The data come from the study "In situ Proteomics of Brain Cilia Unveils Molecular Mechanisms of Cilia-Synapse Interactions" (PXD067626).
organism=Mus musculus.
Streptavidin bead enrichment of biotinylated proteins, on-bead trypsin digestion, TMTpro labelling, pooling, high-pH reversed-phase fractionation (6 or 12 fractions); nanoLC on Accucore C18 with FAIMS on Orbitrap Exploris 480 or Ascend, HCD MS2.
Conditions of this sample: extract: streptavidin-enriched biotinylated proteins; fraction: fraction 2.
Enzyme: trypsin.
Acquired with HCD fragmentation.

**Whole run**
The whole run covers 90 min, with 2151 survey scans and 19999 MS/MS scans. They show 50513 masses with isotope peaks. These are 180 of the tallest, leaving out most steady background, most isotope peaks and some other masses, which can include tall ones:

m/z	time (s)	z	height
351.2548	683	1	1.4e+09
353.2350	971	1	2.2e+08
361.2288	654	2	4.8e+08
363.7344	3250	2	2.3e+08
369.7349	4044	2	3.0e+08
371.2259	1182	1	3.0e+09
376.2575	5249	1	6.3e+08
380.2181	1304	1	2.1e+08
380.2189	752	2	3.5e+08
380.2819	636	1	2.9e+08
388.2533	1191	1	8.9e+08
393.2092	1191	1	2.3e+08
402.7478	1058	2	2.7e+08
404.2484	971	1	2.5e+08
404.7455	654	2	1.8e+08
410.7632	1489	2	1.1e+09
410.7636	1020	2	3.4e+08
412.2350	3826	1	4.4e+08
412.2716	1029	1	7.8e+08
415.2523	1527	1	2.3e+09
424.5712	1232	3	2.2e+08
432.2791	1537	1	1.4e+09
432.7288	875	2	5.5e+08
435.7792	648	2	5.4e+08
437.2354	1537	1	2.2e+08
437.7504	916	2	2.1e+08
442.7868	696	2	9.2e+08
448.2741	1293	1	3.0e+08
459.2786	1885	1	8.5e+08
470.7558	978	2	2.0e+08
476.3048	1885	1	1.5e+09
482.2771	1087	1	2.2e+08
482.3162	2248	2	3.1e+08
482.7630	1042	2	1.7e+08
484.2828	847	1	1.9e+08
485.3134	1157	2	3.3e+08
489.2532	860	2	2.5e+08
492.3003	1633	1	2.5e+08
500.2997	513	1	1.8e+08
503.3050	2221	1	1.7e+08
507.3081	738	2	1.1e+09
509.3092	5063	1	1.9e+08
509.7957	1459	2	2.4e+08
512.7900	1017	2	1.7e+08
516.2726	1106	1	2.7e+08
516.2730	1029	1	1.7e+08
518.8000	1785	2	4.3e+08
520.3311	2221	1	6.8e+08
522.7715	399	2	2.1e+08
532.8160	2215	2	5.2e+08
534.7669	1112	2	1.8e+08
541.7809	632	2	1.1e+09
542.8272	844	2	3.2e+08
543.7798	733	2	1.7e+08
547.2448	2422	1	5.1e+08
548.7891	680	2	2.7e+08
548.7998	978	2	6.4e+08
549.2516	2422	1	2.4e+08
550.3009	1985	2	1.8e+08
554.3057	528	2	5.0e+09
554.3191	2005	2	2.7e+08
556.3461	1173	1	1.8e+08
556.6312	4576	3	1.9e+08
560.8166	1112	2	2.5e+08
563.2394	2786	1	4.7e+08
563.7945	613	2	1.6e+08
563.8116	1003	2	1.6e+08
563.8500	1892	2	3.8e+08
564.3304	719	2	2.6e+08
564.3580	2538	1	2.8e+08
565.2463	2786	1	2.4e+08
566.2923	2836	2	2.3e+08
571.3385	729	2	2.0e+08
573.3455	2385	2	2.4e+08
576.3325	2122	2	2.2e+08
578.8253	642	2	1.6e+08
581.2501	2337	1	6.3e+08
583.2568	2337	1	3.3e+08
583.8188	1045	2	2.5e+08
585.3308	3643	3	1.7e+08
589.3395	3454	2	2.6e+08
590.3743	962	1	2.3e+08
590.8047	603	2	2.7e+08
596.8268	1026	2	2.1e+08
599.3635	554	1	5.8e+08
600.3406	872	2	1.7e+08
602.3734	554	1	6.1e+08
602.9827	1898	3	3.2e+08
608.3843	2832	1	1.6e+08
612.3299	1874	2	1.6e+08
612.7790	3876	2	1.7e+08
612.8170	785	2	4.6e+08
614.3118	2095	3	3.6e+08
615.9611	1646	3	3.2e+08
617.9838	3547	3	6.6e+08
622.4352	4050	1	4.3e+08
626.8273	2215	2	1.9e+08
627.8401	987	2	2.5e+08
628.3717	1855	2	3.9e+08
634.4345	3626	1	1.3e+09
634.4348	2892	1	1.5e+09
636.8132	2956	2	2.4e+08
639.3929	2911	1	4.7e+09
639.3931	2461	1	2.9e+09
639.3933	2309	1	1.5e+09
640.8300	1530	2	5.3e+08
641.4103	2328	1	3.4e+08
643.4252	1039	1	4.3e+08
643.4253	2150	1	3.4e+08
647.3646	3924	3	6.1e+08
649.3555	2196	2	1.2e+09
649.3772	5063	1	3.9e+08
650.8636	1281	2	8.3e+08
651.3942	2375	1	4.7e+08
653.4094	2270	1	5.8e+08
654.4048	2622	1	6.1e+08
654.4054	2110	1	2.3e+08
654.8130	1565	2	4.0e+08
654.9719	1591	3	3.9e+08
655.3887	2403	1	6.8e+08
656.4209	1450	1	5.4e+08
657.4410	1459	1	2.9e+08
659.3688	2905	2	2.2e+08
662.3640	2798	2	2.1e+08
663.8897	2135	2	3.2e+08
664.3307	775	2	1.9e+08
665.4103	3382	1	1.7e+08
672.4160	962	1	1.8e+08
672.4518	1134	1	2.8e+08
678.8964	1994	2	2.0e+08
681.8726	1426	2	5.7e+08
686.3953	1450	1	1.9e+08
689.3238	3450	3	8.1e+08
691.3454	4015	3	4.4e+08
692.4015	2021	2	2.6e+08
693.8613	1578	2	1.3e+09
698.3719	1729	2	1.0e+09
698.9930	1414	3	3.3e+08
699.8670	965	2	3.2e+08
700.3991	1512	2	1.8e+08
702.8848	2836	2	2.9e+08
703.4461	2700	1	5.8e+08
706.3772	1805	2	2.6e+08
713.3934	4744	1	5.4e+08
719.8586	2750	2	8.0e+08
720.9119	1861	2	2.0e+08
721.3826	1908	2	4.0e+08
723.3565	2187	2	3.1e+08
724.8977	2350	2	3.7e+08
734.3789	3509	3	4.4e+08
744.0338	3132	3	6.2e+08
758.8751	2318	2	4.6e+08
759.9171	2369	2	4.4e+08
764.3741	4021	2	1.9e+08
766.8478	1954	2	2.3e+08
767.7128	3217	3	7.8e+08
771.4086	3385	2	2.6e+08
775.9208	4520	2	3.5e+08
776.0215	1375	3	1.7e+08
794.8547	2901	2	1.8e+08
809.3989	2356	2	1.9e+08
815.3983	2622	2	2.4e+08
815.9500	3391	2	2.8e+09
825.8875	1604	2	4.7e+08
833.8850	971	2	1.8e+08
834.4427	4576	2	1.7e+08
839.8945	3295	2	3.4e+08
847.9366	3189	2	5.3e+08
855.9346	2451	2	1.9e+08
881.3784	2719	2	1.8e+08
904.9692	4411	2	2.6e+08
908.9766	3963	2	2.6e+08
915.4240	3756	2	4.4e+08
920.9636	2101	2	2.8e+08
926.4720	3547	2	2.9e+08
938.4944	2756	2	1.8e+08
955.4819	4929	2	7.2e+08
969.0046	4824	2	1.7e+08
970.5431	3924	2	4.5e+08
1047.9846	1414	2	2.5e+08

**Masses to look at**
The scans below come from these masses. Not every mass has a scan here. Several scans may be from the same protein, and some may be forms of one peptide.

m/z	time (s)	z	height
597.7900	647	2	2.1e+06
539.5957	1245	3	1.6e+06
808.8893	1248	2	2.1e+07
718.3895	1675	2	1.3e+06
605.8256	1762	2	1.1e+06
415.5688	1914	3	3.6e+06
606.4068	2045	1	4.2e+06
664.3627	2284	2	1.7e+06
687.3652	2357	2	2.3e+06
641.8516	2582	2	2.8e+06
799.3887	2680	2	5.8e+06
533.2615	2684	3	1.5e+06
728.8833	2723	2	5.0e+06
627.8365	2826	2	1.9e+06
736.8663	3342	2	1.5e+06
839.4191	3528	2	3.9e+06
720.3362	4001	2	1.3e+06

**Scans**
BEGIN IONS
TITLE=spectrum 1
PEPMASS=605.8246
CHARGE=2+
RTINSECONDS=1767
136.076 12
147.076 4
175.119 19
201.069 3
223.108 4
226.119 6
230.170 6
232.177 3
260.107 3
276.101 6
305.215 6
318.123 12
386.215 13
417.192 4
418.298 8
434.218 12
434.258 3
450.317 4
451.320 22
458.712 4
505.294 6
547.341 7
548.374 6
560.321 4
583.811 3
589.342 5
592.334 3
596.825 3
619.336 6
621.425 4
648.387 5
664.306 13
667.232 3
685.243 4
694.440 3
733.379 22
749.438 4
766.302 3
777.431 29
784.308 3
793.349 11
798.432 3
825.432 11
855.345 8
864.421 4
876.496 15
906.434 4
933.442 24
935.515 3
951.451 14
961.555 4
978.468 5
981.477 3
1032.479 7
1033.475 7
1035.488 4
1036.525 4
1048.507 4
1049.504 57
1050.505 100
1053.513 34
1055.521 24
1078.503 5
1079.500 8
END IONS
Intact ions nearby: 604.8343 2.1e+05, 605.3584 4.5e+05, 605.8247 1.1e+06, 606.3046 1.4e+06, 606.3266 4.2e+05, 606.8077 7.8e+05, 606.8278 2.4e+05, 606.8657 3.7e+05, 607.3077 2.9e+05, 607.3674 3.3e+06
Peptide candidates:
#1 (tmtpro)-IETEVC(cam)R 99%
From: Centromere/kinetochore protein zw10 homolog (Zw10, O54692)
Matched peaks: 777.431 b4 | 175.119 y1 | 876.496 b5 | 664.306 y5 | 318.123 y2-NH3 | 434.218 y3 | 793.349 y6 | 418.298 b1 | 547.341 b2 | 305.215 whole tag | 648.387 b3 | 749.438 a4 | 417.192 y3-NH3 | 1036.525 b6

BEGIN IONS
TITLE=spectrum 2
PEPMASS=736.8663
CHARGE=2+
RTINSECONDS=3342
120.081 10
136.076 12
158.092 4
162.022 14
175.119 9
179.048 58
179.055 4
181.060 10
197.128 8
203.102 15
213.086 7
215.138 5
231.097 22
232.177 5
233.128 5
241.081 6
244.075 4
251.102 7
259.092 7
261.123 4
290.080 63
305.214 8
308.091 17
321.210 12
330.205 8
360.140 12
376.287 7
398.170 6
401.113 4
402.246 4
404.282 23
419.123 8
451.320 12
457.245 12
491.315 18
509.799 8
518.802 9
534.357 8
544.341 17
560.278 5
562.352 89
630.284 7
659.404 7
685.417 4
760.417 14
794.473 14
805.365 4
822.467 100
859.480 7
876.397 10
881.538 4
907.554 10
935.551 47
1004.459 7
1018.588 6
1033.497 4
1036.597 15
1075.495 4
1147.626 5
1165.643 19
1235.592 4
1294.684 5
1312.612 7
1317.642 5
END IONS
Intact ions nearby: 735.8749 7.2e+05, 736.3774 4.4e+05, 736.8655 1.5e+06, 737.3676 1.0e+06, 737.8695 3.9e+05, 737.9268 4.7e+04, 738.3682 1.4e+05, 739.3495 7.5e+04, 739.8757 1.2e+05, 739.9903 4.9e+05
Peptide candidates:
#1 (tmtpro)-VSAPYITEEC(cam) 99%
From: Ubiquitin-protein ligase E3C (Ube3c, Q80U95)
Matched peaks: 822.467 b5 | 562.352 b3 | 290.080 y2-H2O | 179.048 y1 | 935.551 b6 | 404.282 b1 | 231.097 int TE | 1165.643 b8 | 491.315 b2 | 544.341 b3-H2O | 308.091 y2 | 203.102 int TE-CO | 1036.597 b7 | 794.473 a5 | 360.140 int TEE | 136.076 imm(Y) | 907.554 a6 | 305.214 whole tag | 534.357 a3 | 197.128 int IT-H2O | 419.123 y3-H2O | 259.092 int EE | 213.086 int TE-H2O | 376.287 a1 | 659.404 b4 | 241.081 int EE-H2O | 1018.588 b7-H2O | 1147.626 b8-H2O | 1294.684 b9 | 215.138 int IT | 233.128 int PY-CO | 261.123 int PY

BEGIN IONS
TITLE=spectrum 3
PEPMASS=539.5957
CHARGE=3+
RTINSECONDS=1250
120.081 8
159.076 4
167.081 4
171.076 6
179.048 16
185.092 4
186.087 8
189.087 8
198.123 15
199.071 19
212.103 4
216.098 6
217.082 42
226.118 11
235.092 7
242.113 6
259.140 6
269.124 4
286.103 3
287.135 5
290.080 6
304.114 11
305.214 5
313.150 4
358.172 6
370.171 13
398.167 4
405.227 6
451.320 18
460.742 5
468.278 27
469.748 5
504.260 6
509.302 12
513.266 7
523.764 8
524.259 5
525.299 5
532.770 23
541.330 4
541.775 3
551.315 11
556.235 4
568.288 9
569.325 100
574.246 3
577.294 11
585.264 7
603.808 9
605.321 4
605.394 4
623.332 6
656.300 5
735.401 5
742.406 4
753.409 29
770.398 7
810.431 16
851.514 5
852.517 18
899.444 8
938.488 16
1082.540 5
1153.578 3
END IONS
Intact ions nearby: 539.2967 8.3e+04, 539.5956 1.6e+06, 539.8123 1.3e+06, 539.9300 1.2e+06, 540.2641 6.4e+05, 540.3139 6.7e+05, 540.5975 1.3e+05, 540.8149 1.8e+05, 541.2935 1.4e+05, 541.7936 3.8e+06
Peptide candidates:
#1 (tmtpro)-YTPSGQSGAAASES 99%
From: Fructose-bisphosphate aldolase A (Aldoa, P05064)
Matched peaks: 569.325 b2 | 217.082 y2-H2O | 753.409 b4 | 468.278 b1 | 938.488 b6 | 810.431 b5 | 370.171 int PSGQ | 551.315 b2-H2O | 304.114 y3-H2O | 186.087 int GQ | 235.092 y2 | 216.098 int QS | 242.113 int PSG | 287.135 int SGAA | 735.401 b4-H2O | 1082.540 b8 | 305.214 whole tag | 167.081 int PS-H2O | 159.076 int AS | 541.330 a2 | 185.092 int PS | 1153.578 b9 | 574.246 y7-H2O

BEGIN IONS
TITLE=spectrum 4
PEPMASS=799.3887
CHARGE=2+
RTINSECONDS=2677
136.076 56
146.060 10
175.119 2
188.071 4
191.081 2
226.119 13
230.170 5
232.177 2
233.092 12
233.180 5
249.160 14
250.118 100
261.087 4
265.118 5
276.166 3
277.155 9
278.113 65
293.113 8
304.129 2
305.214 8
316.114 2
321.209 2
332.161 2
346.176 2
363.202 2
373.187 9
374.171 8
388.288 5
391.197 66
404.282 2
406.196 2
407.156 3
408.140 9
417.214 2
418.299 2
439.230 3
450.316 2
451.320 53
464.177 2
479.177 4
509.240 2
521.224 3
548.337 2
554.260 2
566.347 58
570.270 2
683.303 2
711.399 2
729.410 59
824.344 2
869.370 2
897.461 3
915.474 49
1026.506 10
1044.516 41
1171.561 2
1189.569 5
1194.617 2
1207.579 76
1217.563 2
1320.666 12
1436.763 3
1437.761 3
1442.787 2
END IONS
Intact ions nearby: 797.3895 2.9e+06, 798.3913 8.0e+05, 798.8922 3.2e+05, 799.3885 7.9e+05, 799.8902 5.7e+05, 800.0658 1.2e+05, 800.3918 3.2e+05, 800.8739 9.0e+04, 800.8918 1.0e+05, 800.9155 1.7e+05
Peptide candidates:
#1 NYIYEDAYDK(tmtpro) 99%
From: Ubiquitin-protein ligase E3C (Ube3c, Q80U95)
Matched peaks: 250.118 a2 | 1207.579 y7 | 391.197 b3 | 278.113 b2 | 729.410 y3 | 566.347 y2 | 136.076 imm(Y) | 451.320 y1 | 915.474 y5 | 1044.516 y6 | 249.160 int YI-CO | 1320.666 y8 | 1026.506 y6-H2O | 373.187 b3-H2O | 408.140 int YED | 277.155 int YI | 374.171 b3-NH3 | 293.113 int YE | 305.214 whole tag | 265.118 int YE-CO | 1189.569 y7-H2O | 479.177 int YEDA | 261.087 b2-NH3 | 521.224 int IYED | 897.461 y5-H2O | 363.202 a3 | 554.260 b4 | 316.114 int EDA | 711.399 y3-H2O | 406.196 int IYE | 683.303 b5 | 869.370 b7 | 548.337 y2-H2O

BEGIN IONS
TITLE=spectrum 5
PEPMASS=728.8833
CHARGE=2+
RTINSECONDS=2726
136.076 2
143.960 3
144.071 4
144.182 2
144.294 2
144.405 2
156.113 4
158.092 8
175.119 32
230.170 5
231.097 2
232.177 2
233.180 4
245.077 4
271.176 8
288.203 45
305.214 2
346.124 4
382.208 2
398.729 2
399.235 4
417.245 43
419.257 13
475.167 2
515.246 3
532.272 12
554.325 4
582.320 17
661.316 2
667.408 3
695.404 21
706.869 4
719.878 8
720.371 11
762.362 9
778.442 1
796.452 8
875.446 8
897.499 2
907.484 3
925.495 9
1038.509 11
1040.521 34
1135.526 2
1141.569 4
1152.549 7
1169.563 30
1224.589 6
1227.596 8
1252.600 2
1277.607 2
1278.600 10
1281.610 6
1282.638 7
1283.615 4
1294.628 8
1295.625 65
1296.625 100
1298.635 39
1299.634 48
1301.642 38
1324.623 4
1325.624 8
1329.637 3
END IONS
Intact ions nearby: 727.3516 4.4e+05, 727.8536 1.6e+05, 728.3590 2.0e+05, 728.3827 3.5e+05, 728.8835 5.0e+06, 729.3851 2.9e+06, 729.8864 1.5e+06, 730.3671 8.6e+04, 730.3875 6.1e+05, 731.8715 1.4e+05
Peptide candidates:
#1 (tmtpro)-NYITEDELR 99%
From: Alpha-actinin-1 (Actn1, Q7TPR4)
Matched peaks: 288.203 y2 | 417.245 y3 | 1040.521 b6 | 175.119 y1 | 1169.563 b7 | 695.404 b3 | 582.320 b2 | 419.257 b1 | 532.272 y4 | 1038.509 y8 | 720.371 p-NH3^2 | 762.362 y6 | 925.495 b5 | 719.878 p-H2O^2 | 271.176 y2-NH3 | 875.446 y7 | 158.092 y1-NH3 | 796.452 b4 | 1282.638 b8 | 554.325 a2 | 1141.569 a7 | 346.124 int TED | 245.077 int ED | 399.235 y3-H2O | 667.408 a3 | 515.246 y4-NH3 | 907.484 b5-H2O | 305.214 whole tag | 661.316 y5 | 231.097 int TE | 897.499 a5 | 475.167 int TEDE | 136.076 imm(Y) | 778.442 b4-H2O

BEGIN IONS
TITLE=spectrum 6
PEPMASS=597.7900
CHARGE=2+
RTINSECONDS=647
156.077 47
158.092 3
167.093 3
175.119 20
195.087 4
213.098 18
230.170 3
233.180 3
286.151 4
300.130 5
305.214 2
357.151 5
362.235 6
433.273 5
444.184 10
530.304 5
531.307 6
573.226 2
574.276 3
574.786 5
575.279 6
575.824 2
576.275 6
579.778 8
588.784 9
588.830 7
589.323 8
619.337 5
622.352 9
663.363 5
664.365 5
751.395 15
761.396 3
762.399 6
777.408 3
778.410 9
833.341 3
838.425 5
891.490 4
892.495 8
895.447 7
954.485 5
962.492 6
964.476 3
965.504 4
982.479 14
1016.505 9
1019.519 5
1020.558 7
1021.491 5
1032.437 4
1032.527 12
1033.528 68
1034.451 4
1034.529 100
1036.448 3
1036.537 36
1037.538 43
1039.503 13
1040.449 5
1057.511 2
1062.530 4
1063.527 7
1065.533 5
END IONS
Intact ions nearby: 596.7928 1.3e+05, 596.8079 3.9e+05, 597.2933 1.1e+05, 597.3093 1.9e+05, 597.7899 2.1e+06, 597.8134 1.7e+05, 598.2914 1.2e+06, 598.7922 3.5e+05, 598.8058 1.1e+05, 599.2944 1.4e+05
Peptide candidates:
#1 (tmtpro)-GPYESGSGH 99%
From: Hornerin (HRNR, Q86YZ3, Homo sapiens), a common contaminant
Matched peaks: 156.077 y1 | 213.098 y2 | 751.395 b4 | 982.479 b7 | 1039.503 b8 | 444.184 y5 | 588.784 p-H2O^2 | 622.352 b3 | 895.447 b6 | 362.235 b1 | 1021.491 b8-H2O | 838.425 b5 | 954.485 a7 | 357.151 y4 | 300.130 y3 | 195.087 y2-H2O | 833.341 y8 | 964.476 b7-H2O | 305.214 whole tag | 573.226 y6

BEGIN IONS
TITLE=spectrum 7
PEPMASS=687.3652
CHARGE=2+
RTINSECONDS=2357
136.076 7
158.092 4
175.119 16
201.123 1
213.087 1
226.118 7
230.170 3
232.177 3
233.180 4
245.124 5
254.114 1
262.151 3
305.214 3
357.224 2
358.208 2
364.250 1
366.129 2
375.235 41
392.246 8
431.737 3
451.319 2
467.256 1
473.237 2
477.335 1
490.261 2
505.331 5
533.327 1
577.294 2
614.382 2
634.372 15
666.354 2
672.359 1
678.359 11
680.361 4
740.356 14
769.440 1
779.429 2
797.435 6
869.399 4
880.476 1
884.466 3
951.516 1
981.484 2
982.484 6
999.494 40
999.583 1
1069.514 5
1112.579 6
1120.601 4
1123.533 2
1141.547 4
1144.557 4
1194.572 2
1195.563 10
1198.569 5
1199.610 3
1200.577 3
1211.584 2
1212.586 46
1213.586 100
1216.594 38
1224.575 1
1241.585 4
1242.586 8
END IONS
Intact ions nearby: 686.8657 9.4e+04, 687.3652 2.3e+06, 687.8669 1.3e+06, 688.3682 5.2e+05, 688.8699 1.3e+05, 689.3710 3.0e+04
Peptide candidates:
#1 (tmtpro)-SIEYSDLSR 99%
From: Ubiquitin-protein ligase E3C (Ube3c, Q80U95)
Matched peaks: 375.235 y3 | 999.494 b6 | 175.119 y1 | 634.372 b3 | 740.356 y6 | 678.359 p-H2O^2 | 392.246 b1 | 136.076 imm(Y) | 982.484 y8 | 797.435 b4 | 1112.579 b7 | 245.124 y2-NH3 | 505.331 b2 | 869.399 y7 | 158.092 y1-NH3 | 1199.610 b8 | 884.466 b5 | 305.214 whole tag | 262.151 y2 | 358.208 y3-NH3 | 577.294 y5 | 779.429 b4-H2O | 490.261 y4 | 357.224 y3-H2O | 981.484 b6-H2O | 366.129 int YSD | 473.237 y4-NH3 | 477.335 a2 | 769.440 a4 | 201.123 int LS | 364.250 a1

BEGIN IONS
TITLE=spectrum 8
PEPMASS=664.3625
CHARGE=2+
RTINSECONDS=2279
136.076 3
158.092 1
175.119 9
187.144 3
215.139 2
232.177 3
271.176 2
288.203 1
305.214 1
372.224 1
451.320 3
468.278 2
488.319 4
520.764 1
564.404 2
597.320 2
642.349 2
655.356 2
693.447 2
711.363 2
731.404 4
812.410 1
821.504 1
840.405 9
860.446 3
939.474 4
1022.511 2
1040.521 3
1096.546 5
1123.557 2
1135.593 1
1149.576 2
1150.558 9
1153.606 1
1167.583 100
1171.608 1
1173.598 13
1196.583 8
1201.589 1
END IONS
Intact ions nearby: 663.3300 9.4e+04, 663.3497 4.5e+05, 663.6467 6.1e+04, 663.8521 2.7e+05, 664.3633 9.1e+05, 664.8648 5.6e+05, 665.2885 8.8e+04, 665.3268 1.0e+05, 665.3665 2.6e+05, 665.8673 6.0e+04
Peptide candidates:
#1 (tmtpro)-YENEVTLR 99%
From: Keratin, type I cytoskeletal 10 (Krt10, P02535) (or a close relative), a common contaminant
Matched peaks: 175.119 y1 | 840.405 b4 | 488.319 y4 | 939.474 b5 | 731.404 y6 | 1040.521 b6 | 136.076 imm(Y) | 860.446 y7 | 1022.511 b6-H2O | 468.278 b1 | 711.363 b3 | 655.356 p-H2O^2 | 597.320 b2 | 271.176 y2-NH3 | 158.092 y1-NH3 | 372.224 y3-NH3 | 812.410 a4 | 1153.606 b7 | 288.203 y2 | 1135.593 b7-H2O | 305.214 whole tag

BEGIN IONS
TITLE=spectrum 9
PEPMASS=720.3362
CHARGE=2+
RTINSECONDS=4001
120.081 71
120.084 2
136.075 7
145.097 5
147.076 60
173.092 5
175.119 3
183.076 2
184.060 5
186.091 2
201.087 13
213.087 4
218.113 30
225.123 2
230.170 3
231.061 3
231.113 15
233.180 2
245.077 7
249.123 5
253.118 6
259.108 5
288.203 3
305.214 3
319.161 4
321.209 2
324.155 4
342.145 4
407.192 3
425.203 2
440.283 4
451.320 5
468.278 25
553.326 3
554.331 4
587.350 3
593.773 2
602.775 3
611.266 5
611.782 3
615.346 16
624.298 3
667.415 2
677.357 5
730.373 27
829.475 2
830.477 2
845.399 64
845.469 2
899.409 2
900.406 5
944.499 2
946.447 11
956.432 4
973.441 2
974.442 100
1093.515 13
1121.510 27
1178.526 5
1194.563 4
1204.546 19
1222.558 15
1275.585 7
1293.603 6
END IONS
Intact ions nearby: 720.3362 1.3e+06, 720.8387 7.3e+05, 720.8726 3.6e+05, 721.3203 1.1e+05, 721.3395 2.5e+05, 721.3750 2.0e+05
Peptide candidates:
#1 (tmtpro)-YFDDEFTAQ 99%
From: RAC-beta serine/threonine-protein kinase (Akt2, Q60823)
Matched peaks: 974.442 b5 | 120.081 imm(F) | 845.399 b4 | 147.076 y1 | 218.113 y2 | 1121.510 b6 | 730.373 b3 | 468.278 b1 | 1204.546 b7-H2O | 615.346 b2 | 231.113 int FT-H2O | 1222.558 b7 | 1093.515 a6 | 201.087 y2-NH3 | 946.447 a5 | 245.077 int DE | 136.075 imm(Y) | 1275.585 b8-H2O | 1293.603 b8 | 249.123 int FT | 145.097 int TA-CO | 173.092 int TA | 1194.563 a7 | 319.161 y3 | 440.283 a1 | 956.432 b5-H2O | 305.214 whole tag | 231.061 int DD | 587.350 a2

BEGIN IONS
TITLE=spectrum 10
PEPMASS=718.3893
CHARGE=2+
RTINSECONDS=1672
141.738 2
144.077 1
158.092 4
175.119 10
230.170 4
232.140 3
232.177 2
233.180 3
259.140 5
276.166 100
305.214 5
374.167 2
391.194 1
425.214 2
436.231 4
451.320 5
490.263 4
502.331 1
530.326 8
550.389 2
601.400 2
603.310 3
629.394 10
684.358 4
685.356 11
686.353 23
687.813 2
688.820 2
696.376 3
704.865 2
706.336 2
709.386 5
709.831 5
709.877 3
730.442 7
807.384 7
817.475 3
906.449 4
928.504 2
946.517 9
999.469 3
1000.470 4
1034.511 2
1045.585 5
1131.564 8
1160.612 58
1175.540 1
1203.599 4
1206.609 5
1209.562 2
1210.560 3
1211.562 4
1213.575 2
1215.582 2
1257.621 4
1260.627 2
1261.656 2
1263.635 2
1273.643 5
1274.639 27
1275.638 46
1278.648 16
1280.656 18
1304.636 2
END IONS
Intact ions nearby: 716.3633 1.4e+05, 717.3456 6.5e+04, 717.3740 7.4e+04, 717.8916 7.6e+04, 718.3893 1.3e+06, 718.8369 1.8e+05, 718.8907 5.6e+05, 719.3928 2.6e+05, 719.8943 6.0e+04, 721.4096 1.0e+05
Peptide candidates:
#1 (tmtpro)-PQVTSEVDTR 99%
From: RAC-beta serine/threonine-protein kinase (Akt2, Q60823)
Matched peaks: 276.166 y2 | 1160.612 b8 | 175.119 y1 | 629.394 b3 | 946.517 b6 | 530.326 b2 | 807.384 y7 | 730.442 b4 | 709.386 p-H2O^2 | 305.214 whole tag | 1045.585 b7 | 259.140 y2-NH3 | 490.263 y4 | 158.092 y1-NH3 | 906.449 y8 | 817.475 b5 | 709.877 p-NH3^2 | 601.400 a3 | 706.336 y6 | 1034.511 y9 | 1261.656 b9 | 374.167 y3-NH3 | 928.504 b6-H2O | 502.331 a2 | 391.194 y3

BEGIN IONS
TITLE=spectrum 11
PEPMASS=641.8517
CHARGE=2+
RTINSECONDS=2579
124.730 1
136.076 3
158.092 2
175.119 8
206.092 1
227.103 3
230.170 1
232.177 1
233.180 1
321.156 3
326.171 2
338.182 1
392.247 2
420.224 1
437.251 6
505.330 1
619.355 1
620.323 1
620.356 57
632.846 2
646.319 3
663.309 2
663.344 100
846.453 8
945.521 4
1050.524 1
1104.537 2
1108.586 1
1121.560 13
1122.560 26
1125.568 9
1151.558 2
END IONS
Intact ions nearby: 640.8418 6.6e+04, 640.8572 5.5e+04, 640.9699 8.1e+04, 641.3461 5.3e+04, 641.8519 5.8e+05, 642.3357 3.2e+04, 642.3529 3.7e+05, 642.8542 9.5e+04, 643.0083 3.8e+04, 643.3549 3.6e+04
Peptide candidates:
#1 (tmtpro)-SLDPEVYR 99%
From: Ubiquitin-protein ligase E3C (Ube3c, Q80U95)
Matched peaks: 663.344 y5 | 620.356 b3 | 175.119 y1 | 846.453 b5 | 437.251 y3 | 945.521 b6 | 321.156 y2-NH3 | 227.103 int PE | 136.076 imm(Y) | 646.319 y5-NH3 | 392.247 b1 | 326.171 int LDP | 158.092 y1-NH3 | 632.846 p-H2O^2 | 505.330 b2 | 1108.586 b7 | 420.224 y3-NH3 | 338.182 y2

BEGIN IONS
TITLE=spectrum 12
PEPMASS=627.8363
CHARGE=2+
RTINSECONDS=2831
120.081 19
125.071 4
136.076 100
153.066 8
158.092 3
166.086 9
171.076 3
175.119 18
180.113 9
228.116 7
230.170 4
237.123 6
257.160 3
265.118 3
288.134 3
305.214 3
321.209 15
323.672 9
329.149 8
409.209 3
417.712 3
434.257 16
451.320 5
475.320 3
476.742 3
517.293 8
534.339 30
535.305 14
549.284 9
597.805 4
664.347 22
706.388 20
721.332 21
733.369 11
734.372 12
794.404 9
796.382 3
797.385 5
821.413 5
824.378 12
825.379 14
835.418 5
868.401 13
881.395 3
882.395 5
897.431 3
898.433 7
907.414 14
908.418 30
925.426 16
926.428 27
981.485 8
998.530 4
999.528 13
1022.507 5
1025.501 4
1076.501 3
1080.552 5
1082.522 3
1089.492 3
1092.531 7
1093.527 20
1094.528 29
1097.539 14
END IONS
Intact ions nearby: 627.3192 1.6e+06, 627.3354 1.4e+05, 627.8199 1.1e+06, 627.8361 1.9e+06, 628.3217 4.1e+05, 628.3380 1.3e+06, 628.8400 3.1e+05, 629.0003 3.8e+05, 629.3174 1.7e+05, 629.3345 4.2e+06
Peptide candidates:
#1 (tmtpro)-EDGDFLVR 99%
From: SHC-transforming protein 3 (Shc3, Q61120)
Matched peaks: 534.339 y4 | 721.332 b4 | 706.388 y6 | 120.081 imm(F) | 175.119 y1 | 434.257 b1 | 868.401 b5 | 549.284 b2 | 981.485 b6 | 1080.552 b7 | 821.413 y7 | 257.160 y2-NH3 | 305.214 whole tag | 158.092 y1-NH3

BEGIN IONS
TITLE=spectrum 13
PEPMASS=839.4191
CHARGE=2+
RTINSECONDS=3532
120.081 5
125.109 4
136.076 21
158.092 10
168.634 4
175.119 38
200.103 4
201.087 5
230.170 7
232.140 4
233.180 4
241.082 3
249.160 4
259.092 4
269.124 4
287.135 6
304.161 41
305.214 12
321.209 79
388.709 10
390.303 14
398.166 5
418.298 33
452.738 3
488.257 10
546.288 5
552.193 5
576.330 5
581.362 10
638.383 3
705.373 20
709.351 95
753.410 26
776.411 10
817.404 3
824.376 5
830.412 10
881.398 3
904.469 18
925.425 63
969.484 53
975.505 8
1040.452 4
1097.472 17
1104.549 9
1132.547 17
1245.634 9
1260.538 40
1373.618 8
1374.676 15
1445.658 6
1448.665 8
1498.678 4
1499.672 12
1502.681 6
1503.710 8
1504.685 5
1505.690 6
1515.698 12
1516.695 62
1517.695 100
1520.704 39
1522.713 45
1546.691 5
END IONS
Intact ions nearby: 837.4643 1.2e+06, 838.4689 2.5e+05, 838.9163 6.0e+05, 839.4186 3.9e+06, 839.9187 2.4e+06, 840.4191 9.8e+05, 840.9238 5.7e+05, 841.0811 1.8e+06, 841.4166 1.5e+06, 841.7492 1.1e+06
Peptide candidates:
#1 (tmtpro)-LYGDTDYLEER 99%
From: CTP synthase 1 (Ctps1, P70698)
Matched peaks: 709.351 y5 | 925.425 y7 | 969.484 b6 | 304.161 y2 | 1260.538 y10 | 175.119 y1 | 418.298 b1 | 753.410 b4 | 136.076 imm(Y) | 1097.472 y9 | 1132.547 b7 | 1374.676 b9 | 390.303 a1 | 305.214 whole tag | 581.362 b2 | 158.092 y1-NH3 | 830.412 p-H2O^2 | 1104.549 a7 | 1245.634 b8 | 1503.710 b10 | 287.135 y2-NH3 | 546.288 y4 | 824.376 y6 | 259.092 int EE | 1040.452 y8 | 241.082 int EE-H2O | 638.383 b3

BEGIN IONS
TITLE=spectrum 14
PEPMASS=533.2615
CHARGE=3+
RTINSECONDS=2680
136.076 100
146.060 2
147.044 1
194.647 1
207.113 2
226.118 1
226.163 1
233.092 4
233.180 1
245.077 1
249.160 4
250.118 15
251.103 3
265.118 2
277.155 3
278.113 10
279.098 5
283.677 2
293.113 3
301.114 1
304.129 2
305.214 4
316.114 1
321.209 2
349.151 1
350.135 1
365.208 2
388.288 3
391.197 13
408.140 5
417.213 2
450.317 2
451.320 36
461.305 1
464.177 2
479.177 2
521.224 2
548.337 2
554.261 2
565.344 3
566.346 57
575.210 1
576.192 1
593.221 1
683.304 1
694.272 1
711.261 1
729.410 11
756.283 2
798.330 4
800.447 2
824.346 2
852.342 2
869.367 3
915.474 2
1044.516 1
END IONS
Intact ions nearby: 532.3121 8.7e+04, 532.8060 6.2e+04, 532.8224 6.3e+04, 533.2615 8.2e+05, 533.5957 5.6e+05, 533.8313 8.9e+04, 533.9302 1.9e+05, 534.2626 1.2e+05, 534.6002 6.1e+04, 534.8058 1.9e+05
The same neutral mass as scan 4, in a different charge state and at about the same time. Shared peaks include that scan's b4, b5, b7, y1, y2, y3, y5 and y6.
Peptide candidates:
#1 NYIYEDAYDK(tmtpro) 99%
From: Ubiquitin-protein ligase E3C (Ube3c, Q80U95)
Matched peaks: 136.076 imm(Y) | 566.346 y2 | 451.320 y1 | 250.118 a2 | 391.197 b3 | 729.410 y3 | 278.113 b2 | 279.098 int YD | 408.140 int YED | 305.214 whole tag | 798.330 b6 | 249.160 int YI-CO | 869.367 b7 | 277.155 int YI | 293.113 int YE | 251.103 int YD-CO | 521.224 int IYED | 283.677 y2^2 | 548.337 y2-H2O | 852.342 b7-NH3 | 915.474 y5 | 479.177 int YEDA | 365.208 y3^2 | 554.261 b4 | 265.118 int YE-CO | 800.447 y4 | 1044.516 y6 | 245.077 int ED | 350.135 int DAY | 683.304 b5 | 226.163 y1^2 | 316.114 int EDA

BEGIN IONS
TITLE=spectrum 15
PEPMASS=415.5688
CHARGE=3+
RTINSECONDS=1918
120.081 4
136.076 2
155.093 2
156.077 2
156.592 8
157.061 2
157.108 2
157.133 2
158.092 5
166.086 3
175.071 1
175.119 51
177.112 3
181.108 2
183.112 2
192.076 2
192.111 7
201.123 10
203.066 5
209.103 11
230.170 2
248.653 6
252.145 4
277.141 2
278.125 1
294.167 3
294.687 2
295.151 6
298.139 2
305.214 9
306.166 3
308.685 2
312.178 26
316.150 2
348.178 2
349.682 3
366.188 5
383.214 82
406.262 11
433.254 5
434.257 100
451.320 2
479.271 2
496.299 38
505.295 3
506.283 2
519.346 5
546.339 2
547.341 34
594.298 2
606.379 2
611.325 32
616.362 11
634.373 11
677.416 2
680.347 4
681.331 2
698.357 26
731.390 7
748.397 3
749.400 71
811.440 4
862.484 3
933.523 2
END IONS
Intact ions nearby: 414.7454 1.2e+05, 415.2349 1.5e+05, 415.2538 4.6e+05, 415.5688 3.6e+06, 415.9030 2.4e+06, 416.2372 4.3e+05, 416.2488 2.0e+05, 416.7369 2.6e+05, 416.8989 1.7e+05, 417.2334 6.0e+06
Peptide candidates:
#1 (tmtpro)-ELSDIAHR 99%
From: Fructose-bisphosphate aldolase A (Aldoa, P05064)
Matched peaks: 434.257 b1 | 383.214 y3 | 749.400 b4 | 175.119 y1 | 496.299 y4 | 547.341 b2 | 611.325 y5 | 312.178 y2 | 698.357 y6 | 616.362 b3-H2O | 634.373 b3 | 406.262 a1 | 209.103 int AH | 201.123 int LS | 305.214 whole tag | 156.592 y2^2 | 731.390 b4-H2O | 192.111 y3^2 | 248.653 y4^2 | 295.151 y2-NH3 | 158.092 y1-NH3 | 519.346 a2 | 203.066 int SD | 366.188 y3-NH3 | 680.347 y6-H2O | 811.440 y7 | 349.682 y6^2 | 862.484 b5 | 306.166 y5^2 | 294.167 y2-H2O | 594.298 y5-NH3 | 181.108 int AH-CO | 157.108 y1-H2O | 316.150 int LSD | 479.271 y4-NH3 | 298.139 int LSD-H2O | 606.379 a3 | 933.523 b6 | 183.112 int LS-H2O | 681.331 y6-NH3 | 175.071 int SD-CO

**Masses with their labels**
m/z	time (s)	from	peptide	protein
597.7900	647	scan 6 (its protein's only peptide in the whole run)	(tmtpro)-GPYESGSGH	HRNR of Homo sapiens, a contaminant (rests on one peptide)
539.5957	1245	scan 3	(tmtpro)-YTPSGQSGAAASES	Aldoa
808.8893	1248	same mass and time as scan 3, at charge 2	(tmtpro)-YTPSGQSGAAASES	Aldoa
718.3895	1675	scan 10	(tmtpro)-PQVTSEVDTR	Akt2
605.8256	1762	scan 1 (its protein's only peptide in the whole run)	(tmtpro)-IETEVC(cam)R	Zw10 (rests on one peptide)
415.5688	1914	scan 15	(tmtpro)-ELSDIAHR	Aldoa
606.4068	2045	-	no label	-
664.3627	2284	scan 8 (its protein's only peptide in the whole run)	(tmtpro)-YENEVTLR	Krt10 (or a close relative), a contaminant (rests on one peptide)
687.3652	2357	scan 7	(tmtpro)-SIEYSDLSR	Ube3c
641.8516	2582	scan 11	(tmtpro)-SLDPEVYR	Ube3c
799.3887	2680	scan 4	NYIYEDAYDK(tmtpro)	Ube3c
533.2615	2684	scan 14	NYIYEDAYDK(tmtpro)	Ube3c
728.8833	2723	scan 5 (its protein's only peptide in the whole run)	(tmtpro)-NYITEDELR	Actn1 (rests on one peptide)
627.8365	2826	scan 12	(tmtpro)-EDGDFLVR	Shc3
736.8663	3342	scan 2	(tmtpro)-VSAPYITEEC(cam)	Ube3c
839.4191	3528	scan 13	(tmtpro)-LYGDTDYLEER	Ctps1
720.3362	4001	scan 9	(tmtpro)-YFDDEFTAQ	Akt2

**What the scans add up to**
- Scans 2, 4, 7, 11 and 14: 4 peptides of Ubiquitin-protein ligase E3C (Ube3c, Q80U95). These scans cover residues 222-230, 386-395, 730-739 and 861-868 of its 1083 residues.
- Scans 3 and 15: 2 peptides of Fructose-bisphosphate aldolase A (Aldoa, P05064). These scans cover residues 15-22 and 343-356 of its 364 residues.
- Scans 9 and 10: 2 peptides of RAC-beta serine/threonine-protein kinase (Akt2, Q60823). These scans cover residues 428-446 of its 481 residues.